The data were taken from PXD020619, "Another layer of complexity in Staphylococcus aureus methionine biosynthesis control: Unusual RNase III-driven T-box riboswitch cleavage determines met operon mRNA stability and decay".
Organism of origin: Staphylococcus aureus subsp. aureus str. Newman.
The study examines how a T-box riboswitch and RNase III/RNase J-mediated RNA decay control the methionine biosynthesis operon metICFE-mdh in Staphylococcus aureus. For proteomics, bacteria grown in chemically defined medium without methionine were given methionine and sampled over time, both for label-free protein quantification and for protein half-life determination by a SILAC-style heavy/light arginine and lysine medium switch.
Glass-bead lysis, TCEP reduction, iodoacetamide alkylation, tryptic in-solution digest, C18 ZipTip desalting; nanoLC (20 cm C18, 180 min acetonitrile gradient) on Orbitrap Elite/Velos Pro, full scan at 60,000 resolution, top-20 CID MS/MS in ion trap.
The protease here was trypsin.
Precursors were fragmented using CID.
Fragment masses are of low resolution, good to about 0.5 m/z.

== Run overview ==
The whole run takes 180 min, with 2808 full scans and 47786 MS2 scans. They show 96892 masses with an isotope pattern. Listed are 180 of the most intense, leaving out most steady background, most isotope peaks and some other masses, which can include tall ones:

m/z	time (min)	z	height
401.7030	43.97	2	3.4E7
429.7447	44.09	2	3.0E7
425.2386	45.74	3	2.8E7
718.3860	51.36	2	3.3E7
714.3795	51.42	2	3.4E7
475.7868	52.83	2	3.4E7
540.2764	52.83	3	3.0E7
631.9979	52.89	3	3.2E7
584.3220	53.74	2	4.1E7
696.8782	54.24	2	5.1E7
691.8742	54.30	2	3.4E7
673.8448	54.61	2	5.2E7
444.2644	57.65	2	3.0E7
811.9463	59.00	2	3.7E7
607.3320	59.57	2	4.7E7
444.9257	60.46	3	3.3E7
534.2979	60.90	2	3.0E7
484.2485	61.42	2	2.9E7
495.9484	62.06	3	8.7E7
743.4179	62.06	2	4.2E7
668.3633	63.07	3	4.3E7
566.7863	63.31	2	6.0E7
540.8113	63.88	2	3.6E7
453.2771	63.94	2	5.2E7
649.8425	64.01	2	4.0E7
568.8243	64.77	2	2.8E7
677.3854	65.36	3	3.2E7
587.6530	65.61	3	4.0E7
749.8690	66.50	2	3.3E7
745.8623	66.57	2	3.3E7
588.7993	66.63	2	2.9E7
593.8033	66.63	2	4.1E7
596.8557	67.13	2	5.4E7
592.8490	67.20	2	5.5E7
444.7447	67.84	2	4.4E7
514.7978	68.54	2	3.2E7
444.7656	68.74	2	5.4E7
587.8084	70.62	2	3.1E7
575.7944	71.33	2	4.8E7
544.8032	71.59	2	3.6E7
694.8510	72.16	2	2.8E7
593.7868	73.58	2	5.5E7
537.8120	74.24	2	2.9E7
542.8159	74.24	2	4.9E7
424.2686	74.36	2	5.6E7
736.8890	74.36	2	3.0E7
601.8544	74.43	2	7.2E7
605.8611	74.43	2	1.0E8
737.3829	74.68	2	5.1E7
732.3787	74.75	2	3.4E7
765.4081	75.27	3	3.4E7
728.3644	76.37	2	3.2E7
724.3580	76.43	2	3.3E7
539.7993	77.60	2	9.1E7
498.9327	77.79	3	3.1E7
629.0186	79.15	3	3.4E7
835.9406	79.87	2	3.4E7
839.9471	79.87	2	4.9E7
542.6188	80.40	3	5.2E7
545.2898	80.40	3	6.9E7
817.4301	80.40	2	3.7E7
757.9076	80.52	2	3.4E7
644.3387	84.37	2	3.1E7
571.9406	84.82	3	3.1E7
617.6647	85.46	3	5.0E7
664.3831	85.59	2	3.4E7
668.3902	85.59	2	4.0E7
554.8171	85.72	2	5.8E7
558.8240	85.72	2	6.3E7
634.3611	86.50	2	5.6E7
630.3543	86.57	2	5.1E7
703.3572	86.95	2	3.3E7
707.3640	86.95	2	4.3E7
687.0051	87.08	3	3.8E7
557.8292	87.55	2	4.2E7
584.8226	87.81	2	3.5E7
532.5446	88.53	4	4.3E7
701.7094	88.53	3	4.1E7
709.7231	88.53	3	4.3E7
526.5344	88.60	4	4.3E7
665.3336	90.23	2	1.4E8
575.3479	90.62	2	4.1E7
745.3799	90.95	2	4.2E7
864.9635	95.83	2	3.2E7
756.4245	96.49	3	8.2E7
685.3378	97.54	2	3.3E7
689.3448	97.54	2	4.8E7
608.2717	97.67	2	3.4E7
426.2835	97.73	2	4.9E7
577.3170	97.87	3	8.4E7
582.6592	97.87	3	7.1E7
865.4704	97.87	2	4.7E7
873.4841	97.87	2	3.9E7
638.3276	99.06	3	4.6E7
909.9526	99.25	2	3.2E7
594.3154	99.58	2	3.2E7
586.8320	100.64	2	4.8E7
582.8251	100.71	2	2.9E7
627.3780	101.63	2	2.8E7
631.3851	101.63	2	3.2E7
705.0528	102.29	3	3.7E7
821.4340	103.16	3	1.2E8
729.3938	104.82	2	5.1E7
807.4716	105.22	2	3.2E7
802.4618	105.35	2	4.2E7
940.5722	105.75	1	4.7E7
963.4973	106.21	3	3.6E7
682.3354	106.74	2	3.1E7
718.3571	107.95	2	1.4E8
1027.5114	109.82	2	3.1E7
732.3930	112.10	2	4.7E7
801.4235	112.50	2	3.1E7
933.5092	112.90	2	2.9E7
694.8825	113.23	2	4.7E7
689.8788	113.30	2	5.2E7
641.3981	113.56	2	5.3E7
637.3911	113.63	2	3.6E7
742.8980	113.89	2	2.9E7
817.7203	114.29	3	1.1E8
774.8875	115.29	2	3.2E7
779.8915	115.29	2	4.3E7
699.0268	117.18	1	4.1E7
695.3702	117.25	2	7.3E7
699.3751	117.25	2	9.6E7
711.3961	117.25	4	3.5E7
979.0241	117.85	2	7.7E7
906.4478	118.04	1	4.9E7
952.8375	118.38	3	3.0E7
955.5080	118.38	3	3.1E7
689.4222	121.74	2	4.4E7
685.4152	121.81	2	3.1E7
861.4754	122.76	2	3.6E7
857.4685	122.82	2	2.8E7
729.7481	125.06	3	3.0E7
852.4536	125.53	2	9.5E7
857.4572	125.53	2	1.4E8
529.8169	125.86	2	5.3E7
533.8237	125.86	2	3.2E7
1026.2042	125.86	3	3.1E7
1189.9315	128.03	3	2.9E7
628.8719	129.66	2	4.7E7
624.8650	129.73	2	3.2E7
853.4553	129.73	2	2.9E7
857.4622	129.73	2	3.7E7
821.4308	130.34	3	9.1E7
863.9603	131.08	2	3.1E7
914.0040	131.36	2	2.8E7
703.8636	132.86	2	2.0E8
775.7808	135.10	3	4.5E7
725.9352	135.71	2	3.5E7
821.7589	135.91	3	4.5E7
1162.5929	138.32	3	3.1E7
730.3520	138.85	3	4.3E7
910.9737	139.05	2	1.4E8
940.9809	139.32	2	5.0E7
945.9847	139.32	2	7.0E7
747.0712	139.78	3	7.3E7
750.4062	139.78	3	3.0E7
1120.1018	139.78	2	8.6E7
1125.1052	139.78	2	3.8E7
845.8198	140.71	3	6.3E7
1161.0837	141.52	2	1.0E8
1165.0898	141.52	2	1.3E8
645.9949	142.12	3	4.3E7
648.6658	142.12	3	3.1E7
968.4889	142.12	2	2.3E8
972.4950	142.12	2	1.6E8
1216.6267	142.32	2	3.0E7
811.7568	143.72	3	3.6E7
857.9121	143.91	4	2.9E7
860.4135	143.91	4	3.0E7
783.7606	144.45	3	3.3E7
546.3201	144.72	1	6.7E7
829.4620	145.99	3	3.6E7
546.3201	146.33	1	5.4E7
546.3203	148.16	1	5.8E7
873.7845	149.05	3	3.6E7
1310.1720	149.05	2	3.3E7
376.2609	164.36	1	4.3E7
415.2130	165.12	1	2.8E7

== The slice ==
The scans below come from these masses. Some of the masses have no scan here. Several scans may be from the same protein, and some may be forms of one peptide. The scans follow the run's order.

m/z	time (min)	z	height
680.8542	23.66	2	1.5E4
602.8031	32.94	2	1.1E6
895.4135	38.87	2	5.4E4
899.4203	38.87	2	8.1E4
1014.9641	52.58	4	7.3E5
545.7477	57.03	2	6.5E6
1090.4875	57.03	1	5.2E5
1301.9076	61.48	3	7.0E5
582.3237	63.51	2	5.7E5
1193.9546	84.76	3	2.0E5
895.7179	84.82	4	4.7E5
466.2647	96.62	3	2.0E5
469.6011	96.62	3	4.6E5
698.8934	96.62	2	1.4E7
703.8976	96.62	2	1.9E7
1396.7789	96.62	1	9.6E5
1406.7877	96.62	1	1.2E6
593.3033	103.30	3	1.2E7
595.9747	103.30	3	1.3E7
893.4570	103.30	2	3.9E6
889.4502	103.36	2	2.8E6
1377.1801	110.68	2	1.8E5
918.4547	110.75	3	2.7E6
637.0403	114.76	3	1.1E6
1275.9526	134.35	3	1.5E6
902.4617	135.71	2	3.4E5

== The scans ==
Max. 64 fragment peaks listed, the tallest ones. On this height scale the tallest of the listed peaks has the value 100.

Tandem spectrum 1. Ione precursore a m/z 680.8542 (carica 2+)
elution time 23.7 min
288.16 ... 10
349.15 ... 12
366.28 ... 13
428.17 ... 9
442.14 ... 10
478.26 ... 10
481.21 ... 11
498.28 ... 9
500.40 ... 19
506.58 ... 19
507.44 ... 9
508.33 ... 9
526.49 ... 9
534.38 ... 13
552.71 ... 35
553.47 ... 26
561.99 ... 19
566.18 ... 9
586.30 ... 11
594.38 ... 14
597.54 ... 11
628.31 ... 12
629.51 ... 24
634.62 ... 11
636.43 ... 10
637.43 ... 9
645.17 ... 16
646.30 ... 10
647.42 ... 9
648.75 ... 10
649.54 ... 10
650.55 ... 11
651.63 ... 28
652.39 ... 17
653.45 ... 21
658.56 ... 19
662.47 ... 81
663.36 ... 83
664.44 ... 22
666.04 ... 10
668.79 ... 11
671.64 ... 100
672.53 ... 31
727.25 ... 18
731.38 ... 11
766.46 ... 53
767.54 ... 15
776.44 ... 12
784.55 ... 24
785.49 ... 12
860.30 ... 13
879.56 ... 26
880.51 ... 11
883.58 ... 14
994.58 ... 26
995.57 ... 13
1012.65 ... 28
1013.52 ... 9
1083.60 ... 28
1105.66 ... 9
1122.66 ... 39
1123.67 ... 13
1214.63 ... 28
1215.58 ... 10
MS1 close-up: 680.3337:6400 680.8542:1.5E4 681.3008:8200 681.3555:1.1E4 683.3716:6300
Peak identities:
y_3	349.15
y_4	478.26
parent-H2O 2+	671.64
b_7	727.25
b_8-H2O	766.46
b_8-H2O isotope	767.54
y_8	776.44
b_8	784.55
b_8 isotope	785.49
b_9	883.58
b_10-H2O	994.58
b_10	1012.65
b_10 isotope	1013.52
b_11	1083.60
b_12	1214.63
b_12 isotope	1215.58
Rank 1: RQTQAAAGVEAMK
Estimated probability: 98%

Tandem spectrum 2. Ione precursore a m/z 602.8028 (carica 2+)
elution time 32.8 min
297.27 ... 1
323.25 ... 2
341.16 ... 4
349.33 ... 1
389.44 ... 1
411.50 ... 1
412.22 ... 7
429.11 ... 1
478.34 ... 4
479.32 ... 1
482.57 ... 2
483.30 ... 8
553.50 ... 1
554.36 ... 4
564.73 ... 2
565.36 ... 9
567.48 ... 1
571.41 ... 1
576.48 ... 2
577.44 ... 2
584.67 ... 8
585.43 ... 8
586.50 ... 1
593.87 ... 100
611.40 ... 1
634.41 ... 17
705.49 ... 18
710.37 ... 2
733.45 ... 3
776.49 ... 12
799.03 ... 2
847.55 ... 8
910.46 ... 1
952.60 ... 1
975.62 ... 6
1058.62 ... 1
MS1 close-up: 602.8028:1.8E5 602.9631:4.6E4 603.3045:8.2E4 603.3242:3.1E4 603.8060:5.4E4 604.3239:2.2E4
Against scan 1, the neutral mass is about 156.10 Da lighter. Shared peaks include scan 1's y_3, y_4 and y_8. Shifted by that mass: that scan's b_7 to 571.41 (b_6 here).
Peak identities:
b_3-NH3	341.16
y_3	349.33
b_4-NH3	412.22
y_4	478.34
y_4 isotope	479.32
b_5-NH3	483.30
b_6-NH3	554.36
b_6	571.41
parent-H2O 2+	593.87
y_6	634.41
y_7	705.49
y_8	776.49
y_9	847.55
y_10	975.62
Rank 1: QTQAAAGVEAMK
Estimated probability: 99%

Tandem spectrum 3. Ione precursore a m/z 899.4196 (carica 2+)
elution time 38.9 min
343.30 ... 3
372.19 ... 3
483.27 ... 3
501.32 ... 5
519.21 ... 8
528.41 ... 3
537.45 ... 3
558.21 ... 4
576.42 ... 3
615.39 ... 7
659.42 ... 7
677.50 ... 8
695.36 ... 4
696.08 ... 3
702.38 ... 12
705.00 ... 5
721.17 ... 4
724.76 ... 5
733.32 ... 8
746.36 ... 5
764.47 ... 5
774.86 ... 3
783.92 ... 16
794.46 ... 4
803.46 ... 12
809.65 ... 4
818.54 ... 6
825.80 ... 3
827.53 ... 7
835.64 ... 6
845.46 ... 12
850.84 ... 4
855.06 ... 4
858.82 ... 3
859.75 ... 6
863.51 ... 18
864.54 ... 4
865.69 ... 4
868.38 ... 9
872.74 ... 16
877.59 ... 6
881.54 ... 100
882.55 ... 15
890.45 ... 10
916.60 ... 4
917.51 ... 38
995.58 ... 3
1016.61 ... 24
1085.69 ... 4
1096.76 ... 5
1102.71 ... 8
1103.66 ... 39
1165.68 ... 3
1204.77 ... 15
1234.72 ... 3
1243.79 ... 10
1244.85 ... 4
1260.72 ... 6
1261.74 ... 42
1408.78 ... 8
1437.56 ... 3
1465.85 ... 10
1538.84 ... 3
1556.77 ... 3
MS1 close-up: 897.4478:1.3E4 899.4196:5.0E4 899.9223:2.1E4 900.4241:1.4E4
Peak identities:
y_3	343.30
b_5-H2O	372.19
y_5	528.41
b_6	537.45
b_7-H2O	576.42
y_6	615.39
b_8-H2O	677.50
b_8	695.36
y_7	702.38
y_14 2+	705.00
b_9-H2O	764.47
y_16 2+	783.92
y_8	803.46
y_17 2+	827.53
b_10-H2O	863.51
b_10-H2O isotope	864.54
b_10	881.54
b_10 isotope	882.55
parent-H2O 2+	890.45
y_9	917.51
b_11	995.58
y_10	1016.61
y_11-H2O	1085.69
y_11	1103.66
b_13-H2O	1165.68
y_12	1204.77
y_13-H2O	1243.79
y_13-H2O isotope	1244.85
y_13	1261.74
y_14	1408.78
y_15	1465.85
b_17-H2O	1538.84
b_17	1556.77
Rank 1: SGSTGFGTSVNTSSNATSK(+8.01)
Estimated probability: 99%

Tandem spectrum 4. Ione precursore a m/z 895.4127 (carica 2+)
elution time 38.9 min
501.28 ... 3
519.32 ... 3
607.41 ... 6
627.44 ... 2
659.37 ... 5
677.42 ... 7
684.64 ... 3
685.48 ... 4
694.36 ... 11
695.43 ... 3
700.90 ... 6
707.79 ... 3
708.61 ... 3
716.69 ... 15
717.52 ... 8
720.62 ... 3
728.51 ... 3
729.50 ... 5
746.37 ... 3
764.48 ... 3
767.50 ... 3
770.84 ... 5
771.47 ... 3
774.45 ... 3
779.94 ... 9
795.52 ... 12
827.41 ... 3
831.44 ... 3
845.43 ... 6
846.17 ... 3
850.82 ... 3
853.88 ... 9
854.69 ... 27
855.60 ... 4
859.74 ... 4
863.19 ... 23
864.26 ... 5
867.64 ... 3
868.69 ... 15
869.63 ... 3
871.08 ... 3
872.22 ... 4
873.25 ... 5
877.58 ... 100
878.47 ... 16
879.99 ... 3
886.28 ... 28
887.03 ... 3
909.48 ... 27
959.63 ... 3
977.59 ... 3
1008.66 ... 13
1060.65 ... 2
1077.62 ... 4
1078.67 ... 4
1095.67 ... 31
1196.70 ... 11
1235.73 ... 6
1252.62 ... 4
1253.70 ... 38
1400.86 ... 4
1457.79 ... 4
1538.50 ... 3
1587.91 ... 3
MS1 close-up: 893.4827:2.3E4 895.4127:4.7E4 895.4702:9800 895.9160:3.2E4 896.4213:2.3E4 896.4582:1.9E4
Relative to scan 3, this peptide measures about 8.01 Da lighter. Shared peaks include scan 3's b_8. Moved by the same mass: scan 3's y_6 to 607.41, y_7 to 694.36, y_8 to 795.52, y_9 to 909.48, y_10 to 1008.66.
Peak identities:
b_6-H2O	519.32
y_6	607.41
y_13 2+	627.44
y_7	694.36
b_8	695.43
y_14 2+	700.90
y_15 2+	729.50
b_9-H2O	764.48
y_16 2+	779.94
y_8	795.52
parent-H2O 2+	886.28
y_9	909.48
b_11-H2O	977.59
y_10	1008.66
y_11-H2O	1077.62
y_11	1095.67
y_12	1196.70
y_13-H2O	1235.73
b_14-H2O	1252.62
y_13	1253.70
y_14	1400.86
y_15	1457.79
Rank 1: SGSTGFGTSVNTSSNATSK
Estimated probability: 99%

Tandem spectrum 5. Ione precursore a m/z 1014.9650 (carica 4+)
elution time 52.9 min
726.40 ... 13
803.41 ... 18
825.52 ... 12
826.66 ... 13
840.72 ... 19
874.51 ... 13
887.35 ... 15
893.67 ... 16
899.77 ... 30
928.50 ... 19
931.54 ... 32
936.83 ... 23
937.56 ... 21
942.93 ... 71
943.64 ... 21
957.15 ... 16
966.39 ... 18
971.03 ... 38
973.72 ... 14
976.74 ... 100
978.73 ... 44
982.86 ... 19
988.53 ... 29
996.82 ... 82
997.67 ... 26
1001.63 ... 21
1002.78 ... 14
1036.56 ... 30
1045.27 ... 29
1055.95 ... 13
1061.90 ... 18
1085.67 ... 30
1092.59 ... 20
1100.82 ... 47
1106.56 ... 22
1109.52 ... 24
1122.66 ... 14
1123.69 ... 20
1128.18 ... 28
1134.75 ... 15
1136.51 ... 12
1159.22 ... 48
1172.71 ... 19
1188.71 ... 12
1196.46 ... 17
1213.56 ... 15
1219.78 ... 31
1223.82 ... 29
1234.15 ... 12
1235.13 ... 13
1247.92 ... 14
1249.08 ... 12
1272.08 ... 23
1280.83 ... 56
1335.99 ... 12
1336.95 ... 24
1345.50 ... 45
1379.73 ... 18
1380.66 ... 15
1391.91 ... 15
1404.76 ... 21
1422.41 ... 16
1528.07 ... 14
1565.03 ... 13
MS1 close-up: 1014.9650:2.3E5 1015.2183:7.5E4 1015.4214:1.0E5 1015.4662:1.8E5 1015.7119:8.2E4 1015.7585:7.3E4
Peak identities: nothing assigned
Rank 1: unidentified

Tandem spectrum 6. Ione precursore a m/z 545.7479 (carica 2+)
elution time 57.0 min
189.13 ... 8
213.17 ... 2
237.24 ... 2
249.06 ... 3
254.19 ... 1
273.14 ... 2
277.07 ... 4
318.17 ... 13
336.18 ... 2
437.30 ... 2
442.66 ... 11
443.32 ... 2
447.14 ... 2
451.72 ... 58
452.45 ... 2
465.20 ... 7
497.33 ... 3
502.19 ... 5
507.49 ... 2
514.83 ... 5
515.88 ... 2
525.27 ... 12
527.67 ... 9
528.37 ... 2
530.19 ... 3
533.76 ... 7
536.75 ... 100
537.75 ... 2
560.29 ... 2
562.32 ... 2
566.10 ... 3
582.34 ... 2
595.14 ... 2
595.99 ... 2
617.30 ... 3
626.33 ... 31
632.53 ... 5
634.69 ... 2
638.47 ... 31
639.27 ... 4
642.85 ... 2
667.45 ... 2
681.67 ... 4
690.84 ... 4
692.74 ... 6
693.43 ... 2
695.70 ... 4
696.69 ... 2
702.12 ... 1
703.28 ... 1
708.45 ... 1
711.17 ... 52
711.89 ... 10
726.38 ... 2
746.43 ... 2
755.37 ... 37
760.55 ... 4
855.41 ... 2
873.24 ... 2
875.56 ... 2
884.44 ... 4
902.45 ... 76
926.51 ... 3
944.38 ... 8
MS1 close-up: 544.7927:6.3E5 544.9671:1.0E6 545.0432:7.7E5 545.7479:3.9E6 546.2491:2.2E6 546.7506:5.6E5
Peak identities:
b_2	189.13
b_3-H2O	318.17
b_3	336.18
y_7-H2O 2+	442.66
y_7 2+	451.72
b_4	465.20
y_8 2+	502.19
y_4	525.27
parent-H2O 2+	536.75
y_5	626.33
y_6	755.37
y_7-H2O	884.44
y_7	902.45
b_8-H2O	926.51
b_8	944.38
Rank 1: STFETC(+57.02)FAK
Estimated probability: 99%

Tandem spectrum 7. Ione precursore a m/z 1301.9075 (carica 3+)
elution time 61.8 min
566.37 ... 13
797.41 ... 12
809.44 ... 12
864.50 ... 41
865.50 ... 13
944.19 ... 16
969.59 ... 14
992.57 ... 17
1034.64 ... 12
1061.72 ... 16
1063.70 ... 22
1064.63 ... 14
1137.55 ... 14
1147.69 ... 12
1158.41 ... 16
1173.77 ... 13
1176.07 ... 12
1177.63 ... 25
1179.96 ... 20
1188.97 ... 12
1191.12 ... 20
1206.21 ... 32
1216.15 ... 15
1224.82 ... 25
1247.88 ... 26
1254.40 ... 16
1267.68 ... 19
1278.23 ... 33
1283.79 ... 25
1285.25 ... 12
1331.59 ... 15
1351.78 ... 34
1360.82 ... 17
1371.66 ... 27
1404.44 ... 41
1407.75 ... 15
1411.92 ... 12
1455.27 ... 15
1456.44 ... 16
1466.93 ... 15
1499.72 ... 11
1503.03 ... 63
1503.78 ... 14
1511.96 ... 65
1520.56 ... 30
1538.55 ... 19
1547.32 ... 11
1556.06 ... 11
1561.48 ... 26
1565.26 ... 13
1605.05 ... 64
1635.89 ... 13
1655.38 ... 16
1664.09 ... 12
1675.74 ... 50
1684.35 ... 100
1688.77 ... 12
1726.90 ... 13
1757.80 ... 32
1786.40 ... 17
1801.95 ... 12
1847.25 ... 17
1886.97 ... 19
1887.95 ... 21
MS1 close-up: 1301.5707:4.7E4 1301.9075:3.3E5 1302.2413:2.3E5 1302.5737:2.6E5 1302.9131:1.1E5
Peak identities:
a_7	566.37
y_8	864.50
y_8 isotope	865.50
b_20 2+	944.19
y_9	992.57
y_10	1063.70
y_10 isotope	1064.63
b_24 2+	1176.07
y_11	1177.63
y_23-H2O 2+	1216.15
y_13	1351.78
y_27 2+	1404.44
y_28 2+	1455.27
b_31-H2O 2+ or y_29 2+	1511.96
b_32-H2O 2+	1547.32
y_31 2+	1605.05
y_33 2+	1684.35
y_35 2+	1786.40
y_17	1801.95
b_20	1886.97
b_20 isotope	1887.95
Rank 1: SGSTGFGTSVNTSSNATSKDESFTSN(+0.98)SSNAQATDSVSER
Estimated probability: 65%
Alternatives: SGSTGFGTSVNTSSN(+0.98)ATSKDESFTSNSSNAQATDSVSER, probability 15%
These differ only in where the modification sits.

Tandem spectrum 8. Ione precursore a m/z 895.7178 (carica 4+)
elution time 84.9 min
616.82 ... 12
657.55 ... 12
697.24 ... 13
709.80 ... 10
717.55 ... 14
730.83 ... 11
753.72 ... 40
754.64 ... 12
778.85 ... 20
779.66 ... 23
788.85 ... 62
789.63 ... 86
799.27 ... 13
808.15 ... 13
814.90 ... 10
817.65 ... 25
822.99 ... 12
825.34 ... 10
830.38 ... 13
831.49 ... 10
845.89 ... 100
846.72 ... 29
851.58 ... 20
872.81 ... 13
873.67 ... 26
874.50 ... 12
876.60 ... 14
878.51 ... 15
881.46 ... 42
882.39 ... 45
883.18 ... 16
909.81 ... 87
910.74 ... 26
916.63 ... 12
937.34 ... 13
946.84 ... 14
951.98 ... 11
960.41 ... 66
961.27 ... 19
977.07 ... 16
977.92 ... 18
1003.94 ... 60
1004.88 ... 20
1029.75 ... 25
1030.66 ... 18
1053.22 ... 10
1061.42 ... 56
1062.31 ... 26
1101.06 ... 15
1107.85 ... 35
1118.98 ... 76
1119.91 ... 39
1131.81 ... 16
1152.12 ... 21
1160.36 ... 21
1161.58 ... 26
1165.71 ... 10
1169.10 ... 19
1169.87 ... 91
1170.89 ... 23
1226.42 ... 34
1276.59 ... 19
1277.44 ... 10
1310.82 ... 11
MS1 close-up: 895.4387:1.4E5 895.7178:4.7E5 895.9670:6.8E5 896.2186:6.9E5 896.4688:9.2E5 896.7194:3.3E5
Peak identities:
b_6	717.55
y_16 2+	881.46
b_16 2+	882.39
y_17 2+	909.81
b_8	916.63
y_18 2+	960.41
y_19 2+	1003.94
y_20 2+	1061.42
y_31 3+	1107.85
y_21 2+	1118.98
y_22 2+	1169.10
Rank 1: MKDTQLAQITLTDDSTGAIANPIHLSTAYKHPK
Estimated probability: 99%

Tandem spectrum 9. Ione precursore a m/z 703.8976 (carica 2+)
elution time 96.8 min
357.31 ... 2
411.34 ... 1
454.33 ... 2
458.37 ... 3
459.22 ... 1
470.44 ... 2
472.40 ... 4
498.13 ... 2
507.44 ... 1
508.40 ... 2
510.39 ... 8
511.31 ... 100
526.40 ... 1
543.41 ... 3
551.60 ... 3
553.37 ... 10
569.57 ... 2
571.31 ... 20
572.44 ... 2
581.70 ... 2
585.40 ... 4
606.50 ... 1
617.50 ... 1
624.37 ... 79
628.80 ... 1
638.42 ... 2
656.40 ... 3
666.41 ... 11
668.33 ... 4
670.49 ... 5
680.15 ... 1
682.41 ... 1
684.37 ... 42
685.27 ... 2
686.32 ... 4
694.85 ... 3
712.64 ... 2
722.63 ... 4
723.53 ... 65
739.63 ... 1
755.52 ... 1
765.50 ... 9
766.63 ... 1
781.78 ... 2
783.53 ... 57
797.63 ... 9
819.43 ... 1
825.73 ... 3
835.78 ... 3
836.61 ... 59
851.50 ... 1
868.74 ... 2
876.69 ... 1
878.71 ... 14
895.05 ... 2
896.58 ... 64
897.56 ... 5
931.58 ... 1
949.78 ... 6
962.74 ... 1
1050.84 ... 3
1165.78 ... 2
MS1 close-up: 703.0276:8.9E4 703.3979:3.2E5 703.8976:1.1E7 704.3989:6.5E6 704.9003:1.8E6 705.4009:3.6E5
Peak identities:
b_5	458.37
y_4	511.31
a_6	543.41
b_6-H2O	553.37
b_6	571.31
b_6 isotope	572.44
y_5	624.37
a_7	656.40
b_7-H2O	666.41
b_7	684.37
b_7 isotope	685.27
y_6	723.53
b_8-H2O	765.50
b_8-H2O isotope	766.63
b_8	783.53
y_7	836.61
b_9-H2O	878.71
b_9	896.58
b_9 isotope	897.56
y_8	949.78
y_9	1050.84
Rank 1: AAVDTLIVIPNDR(+10.01)
Estimated probability: 99%

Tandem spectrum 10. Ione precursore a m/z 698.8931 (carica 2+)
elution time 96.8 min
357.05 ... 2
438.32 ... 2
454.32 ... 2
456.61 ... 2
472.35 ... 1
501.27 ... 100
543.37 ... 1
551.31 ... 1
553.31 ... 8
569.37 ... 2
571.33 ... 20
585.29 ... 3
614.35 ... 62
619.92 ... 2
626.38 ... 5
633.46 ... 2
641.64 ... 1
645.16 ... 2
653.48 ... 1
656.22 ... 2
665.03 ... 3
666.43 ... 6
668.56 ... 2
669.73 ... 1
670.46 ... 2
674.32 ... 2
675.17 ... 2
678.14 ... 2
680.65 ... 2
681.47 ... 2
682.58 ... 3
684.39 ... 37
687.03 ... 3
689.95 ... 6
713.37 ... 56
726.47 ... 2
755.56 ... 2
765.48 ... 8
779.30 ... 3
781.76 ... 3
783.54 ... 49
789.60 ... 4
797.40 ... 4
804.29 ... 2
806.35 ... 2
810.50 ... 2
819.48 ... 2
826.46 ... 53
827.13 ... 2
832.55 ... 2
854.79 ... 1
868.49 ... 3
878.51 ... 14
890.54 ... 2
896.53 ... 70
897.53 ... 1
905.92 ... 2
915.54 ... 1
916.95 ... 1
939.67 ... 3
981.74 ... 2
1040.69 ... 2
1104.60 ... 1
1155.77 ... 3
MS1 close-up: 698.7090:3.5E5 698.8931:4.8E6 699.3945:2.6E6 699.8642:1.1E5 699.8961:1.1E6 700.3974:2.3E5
Relative to scan 9, the neutral mass is about 10.01 Da lighter. Recurring here: scan 9's b_6, b_7, b_8 and b_9. Moved by the same mass: scan 9's y_4 to 501.27, y_5 to 614.35, y_6 to 713.37, y_7 to 826.46, y_8 to 939.67.
Peak identities:
y_4	501.27
b_6-H2O	553.31
b_6	571.33
y_5	614.35
b_7-H2O	666.43
b_7	684.39
parent-H2O 2+	689.95
y_6	713.37
a_8	755.56
b_8-H2O	765.48
b_8	783.54
y_7	826.46
b_9-H2O	878.51
b_9	896.53
b_9 isotope	897.53
y_8	939.67
y_9	1040.69
y_10	1155.77
Rank 1: AAVDTLIVIPNDR
Estimated probability: 99%

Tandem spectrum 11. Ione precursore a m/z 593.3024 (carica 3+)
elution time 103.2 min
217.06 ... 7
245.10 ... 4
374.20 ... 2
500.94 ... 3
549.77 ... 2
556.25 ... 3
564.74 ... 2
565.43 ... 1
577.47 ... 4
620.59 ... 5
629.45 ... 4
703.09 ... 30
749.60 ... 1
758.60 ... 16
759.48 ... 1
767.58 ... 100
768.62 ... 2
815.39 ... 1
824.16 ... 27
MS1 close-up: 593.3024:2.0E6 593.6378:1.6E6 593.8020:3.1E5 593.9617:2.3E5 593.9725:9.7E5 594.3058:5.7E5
Peak identities:
b_2	245.10
b_3	374.20
y_9 2+	500.94
y_14 3+	549.77
y_10 2+	564.74
y_11 2+	629.45
y_12 2+	703.09
y_13-H2O 2+	758.60
y_13 2+	767.58
y_14 2+	824.16
Rank 1: MLEFEQGFNHLATLK
Estimated probability: 99%

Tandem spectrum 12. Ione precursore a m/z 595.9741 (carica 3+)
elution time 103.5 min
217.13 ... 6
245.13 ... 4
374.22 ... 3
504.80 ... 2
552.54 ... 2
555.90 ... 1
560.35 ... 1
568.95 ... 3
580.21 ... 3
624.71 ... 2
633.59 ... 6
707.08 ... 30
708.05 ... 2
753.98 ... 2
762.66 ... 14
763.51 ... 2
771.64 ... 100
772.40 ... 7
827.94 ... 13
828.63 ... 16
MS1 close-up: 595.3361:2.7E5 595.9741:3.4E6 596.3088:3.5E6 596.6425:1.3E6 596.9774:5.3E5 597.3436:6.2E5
Compared with scan 11, this peptide measures about 8.02 Da heavier. Recurring here: scan 11's b_2 and b_3. Shifted by that mass, divided by the ion's charge: that scan's y_9 2+ to 504.80, y_10 2+ to 568.95, y_11 2+ to 633.59, y_12 2+ to 707.08, y_13 2+ to 771.64.
Peak identities:
a_2	217.13
b_2	245.13
b_3	374.22
y_9 2+	504.80
y_14 3+	552.54
y_10 2+	568.95
y_11 2+	633.59
y_12 2+	707.08
y_13-H2O 2+	762.66
y_13 2+	771.64
y_14 2+	827.94
Rank 1: MLEFEQGFNHLATLK(+8.01)
Estimated probability: 90%

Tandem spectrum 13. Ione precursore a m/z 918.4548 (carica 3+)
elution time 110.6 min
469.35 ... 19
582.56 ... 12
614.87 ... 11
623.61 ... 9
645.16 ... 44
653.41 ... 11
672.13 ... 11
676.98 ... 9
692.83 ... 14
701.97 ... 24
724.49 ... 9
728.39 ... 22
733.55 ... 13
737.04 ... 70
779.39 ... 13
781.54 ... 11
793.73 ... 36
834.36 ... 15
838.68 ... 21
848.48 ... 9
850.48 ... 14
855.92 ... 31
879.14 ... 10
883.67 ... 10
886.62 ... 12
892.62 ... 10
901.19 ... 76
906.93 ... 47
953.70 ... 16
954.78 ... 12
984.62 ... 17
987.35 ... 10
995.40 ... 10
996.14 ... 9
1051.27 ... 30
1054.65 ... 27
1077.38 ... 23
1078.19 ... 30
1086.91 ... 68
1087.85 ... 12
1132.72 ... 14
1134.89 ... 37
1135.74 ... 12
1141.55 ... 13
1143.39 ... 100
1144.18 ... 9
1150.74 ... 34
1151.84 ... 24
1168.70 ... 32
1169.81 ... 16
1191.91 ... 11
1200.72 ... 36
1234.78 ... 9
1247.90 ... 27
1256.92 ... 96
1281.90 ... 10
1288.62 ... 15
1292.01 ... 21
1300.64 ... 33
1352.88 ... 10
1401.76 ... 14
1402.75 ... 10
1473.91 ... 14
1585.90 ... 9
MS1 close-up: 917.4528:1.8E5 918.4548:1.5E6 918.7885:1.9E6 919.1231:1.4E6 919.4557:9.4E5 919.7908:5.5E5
Peak identities:
y_4	469.35
y_5	582.56
b_11 2+	645.16
y_6	653.41
y_13 2+	676.98
y_14 2+	733.55
b_13 2+	737.04
y_7	781.54
b_14 2+	793.73
y_8	838.68
b_15 2+	850.48
b_16 2+	901.19
y_9	953.70
y_9 isotope	954.78
b_18 2+	987.35
b_9-NH3	995.40
b_19 2+	1051.27
y_10	1054.65
b_20 2+	1086.91
b_10	1141.55
b_21 2+	1143.39
y_11	1168.70
y_11 isotope	1169.81
b_23-H2O 2+	1247.90
b_23 2+	1256.92
y_12	1281.90
b_11	1288.62
y_13	1352.88
b_12	1401.76
b_12 isotope	1402.75
b_14	1585.90
Rank 1: MIDHGMNNVEFIAINTDGQALNLSK(+8.01)
Estimated probability: 99%

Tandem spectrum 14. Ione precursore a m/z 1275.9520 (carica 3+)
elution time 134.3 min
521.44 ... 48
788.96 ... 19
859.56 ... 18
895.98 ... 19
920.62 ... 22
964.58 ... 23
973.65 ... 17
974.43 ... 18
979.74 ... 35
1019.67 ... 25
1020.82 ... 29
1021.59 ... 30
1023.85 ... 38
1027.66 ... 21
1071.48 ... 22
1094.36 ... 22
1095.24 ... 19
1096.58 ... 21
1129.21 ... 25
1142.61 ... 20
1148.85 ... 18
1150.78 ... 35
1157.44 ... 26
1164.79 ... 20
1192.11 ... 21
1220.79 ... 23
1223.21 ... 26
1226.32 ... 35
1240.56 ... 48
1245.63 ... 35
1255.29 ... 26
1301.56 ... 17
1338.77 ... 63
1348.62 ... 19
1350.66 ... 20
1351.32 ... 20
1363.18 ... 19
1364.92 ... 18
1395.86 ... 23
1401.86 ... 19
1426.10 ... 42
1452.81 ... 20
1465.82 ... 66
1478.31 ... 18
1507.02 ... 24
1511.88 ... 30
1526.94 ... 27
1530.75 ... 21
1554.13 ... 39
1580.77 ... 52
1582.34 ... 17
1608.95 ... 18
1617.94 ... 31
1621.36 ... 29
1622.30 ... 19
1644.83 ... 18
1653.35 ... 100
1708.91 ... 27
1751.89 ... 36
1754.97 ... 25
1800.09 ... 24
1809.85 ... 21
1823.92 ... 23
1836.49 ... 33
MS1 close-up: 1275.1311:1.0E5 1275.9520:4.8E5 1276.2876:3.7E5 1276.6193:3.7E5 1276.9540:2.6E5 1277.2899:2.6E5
Peak identities:
y_5	521.44
y_11	979.74
y_12-NH3	1019.67
b_19 2+	1027.66
y_14	1150.78
y_16	1338.77
b_27 2+	1395.86
y_30 2+	1401.86
b_13	1452.81
b_29-H2O 2+	1465.82
y_18	1526.94
b_31 2+	1554.13
b_14	1580.77
b_32 2+	1582.34
b_33-H2O 2+ or y_19-NH3	1608.95
b_33 2+	1617.94
b_34 2+	1653.35
b_16	1708.91
y_20-H2O	1754.97
b_17	1823.92
b_38 2+	1836.49
Rank 1: AAEESR(+10.01)EQIEDAIQGADMVFVTSGMGGGTGTGAAPVVAK(+8.01)
Estimated probability: 90%

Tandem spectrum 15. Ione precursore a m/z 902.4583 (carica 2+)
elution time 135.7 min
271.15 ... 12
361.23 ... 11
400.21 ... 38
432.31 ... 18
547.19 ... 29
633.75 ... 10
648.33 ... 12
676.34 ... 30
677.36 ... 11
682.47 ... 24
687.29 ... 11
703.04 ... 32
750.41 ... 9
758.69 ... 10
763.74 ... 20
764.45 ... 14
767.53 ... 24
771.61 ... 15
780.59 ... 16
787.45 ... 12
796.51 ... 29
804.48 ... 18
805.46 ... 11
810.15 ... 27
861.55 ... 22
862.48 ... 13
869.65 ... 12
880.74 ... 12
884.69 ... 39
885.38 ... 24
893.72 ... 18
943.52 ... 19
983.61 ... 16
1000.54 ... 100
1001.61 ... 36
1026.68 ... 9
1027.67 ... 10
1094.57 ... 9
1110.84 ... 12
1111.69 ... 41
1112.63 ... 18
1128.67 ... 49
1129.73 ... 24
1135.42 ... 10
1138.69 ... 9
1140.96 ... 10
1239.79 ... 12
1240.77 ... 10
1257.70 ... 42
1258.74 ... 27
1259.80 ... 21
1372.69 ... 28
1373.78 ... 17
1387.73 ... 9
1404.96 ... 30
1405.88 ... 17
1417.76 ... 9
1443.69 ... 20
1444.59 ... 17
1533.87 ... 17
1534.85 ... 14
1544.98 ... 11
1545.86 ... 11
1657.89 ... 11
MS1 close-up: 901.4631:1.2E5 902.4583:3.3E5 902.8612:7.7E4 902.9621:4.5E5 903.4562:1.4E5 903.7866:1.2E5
Against scan 11, the neutral mass is about 26.02 Da heavier. Shared peaks include that scan's y_12 2+ and y_13 2+. Shifted by that mass: that scan's b_2 to 271.15, b_3 to 400.21.
Peak identities:
b_2	271.15
y_3	361.23
b_3	400.21
y_4	432.31
b_4	547.19
a_5	648.33
b_5	676.34
b_5 isotope	677.36
y_6	682.47
y_12 2+	703.04
y_13 2+	767.53
b_6-NH3	787.45
y_7	796.51
b_6	804.48
b_6 isotope	805.46
b_7	861.55
b_7 isotope	862.48
parent-H2O 2+	893.72
y_8	943.52
y_9-NH3	983.61
y_9	1000.54
y_9 isotope	1001.61
a_9	1094.57
y_10	1128.67
y_10 isotope	1129.73
y_11	1257.70
y_11 isotope	1258.74
b_11	1372.69
b_11 isotope	1373.78
y_12-NH3	1387.73
y_12	1404.96
y_12 isotope	1405.88
b_12	1443.69
b_12 isotope	1444.59
y_13	1533.87
y_13 isotope	1534.85
b_14	1657.89
Rank 1: (+26.02)-MLEFEQGFNHLATLK
Estimated probability: 90%

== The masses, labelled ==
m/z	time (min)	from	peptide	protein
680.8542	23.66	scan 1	RQTQAAAGVEAMK	ftsZ
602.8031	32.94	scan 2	QTQAAAGVEAMK	ftsZ
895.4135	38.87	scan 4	SGSTGFGTSVNTSSNATSK	ftsZ
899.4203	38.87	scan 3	SGSTGFGTSVNTSSNATSK(+8.01)	ftsZ
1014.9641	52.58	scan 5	unlabelled	-
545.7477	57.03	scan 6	STFETC(+57.02)FAK	homocysteine desulfhydrase (A0A0H3KEB2)
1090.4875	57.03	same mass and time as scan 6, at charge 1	STFETC(+57.02)FAK	homocysteine desulfhydrase (A0A0H3KEB2)
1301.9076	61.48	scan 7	SGSTGFGTSVNTSSNATSKDESFTSN(+0.98)SSNAQATDSVSER (uncertain)	ftsZ, if the peptide is right
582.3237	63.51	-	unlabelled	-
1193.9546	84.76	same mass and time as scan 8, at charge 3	MKDTQLAQITLTDDSTGAIANPIHLSTAYKHPK	homocysteine desulfhydrase (A0A0H3KEB2)
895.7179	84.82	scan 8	MKDTQLAQITLTDDSTGAIANPIHLSTAYKHPK	homocysteine desulfhydrase (A0A0H3KEB2)
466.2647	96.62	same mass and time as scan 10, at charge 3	AAVDTLIVIPNDR	ftsZ
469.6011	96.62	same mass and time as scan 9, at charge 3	AAVDTLIVIPNDR(+10.01)	ftsZ
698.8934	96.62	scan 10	AAVDTLIVIPNDR	ftsZ
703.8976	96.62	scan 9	AAVDTLIVIPNDR(+10.01)	ftsZ
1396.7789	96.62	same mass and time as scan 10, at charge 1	AAVDTLIVIPNDR	ftsZ
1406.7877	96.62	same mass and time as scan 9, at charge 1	AAVDTLIVIPNDR(+10.01)	ftsZ
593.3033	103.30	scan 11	MLEFEQGFNHLATLK	ftsZ
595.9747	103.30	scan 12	MLEFEQGFNHLATLK(+8.01)	ftsZ
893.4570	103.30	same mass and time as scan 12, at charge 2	MLEFEQGFNHLATLK(+8.01)	ftsZ
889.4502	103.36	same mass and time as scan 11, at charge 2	MLEFEQGFNHLATLK	ftsZ
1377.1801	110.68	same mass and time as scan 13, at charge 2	MIDHGMNNVEFIAINTDGQALNLSK(+8.01)	ftsZ
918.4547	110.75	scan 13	MIDHGMNNVEFIAINTDGQALNLSK(+8.01)	ftsZ
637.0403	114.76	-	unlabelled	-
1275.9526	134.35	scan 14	AAEESR(+10.01)EQIEDAIQGADMVFVTSGMGGGTGTGAAPVVAK(+8.01)	ftsZ
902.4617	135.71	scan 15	(+26.02)-MLEFEQGFNHLATLK	ftsZ

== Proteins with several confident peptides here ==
- Scans 1, 2, 3, 4, 9, 10, 11, 12, 13, 14 and 15: 7 peptides of Cell division protein FtsZ (ftsZ, P0A031). These scans cover residues 1-15, 30-54, 81-119, 143-168 and 326-344 of its 390 residues. Scan 7 may belong here too.
- Scans 6 and 8: 2 peptides of homocysteine desulfhydrase (NWMN_0351, A0A0H3KEB2). These scans cover residues 1-33 and 51-59 of its 367 residues.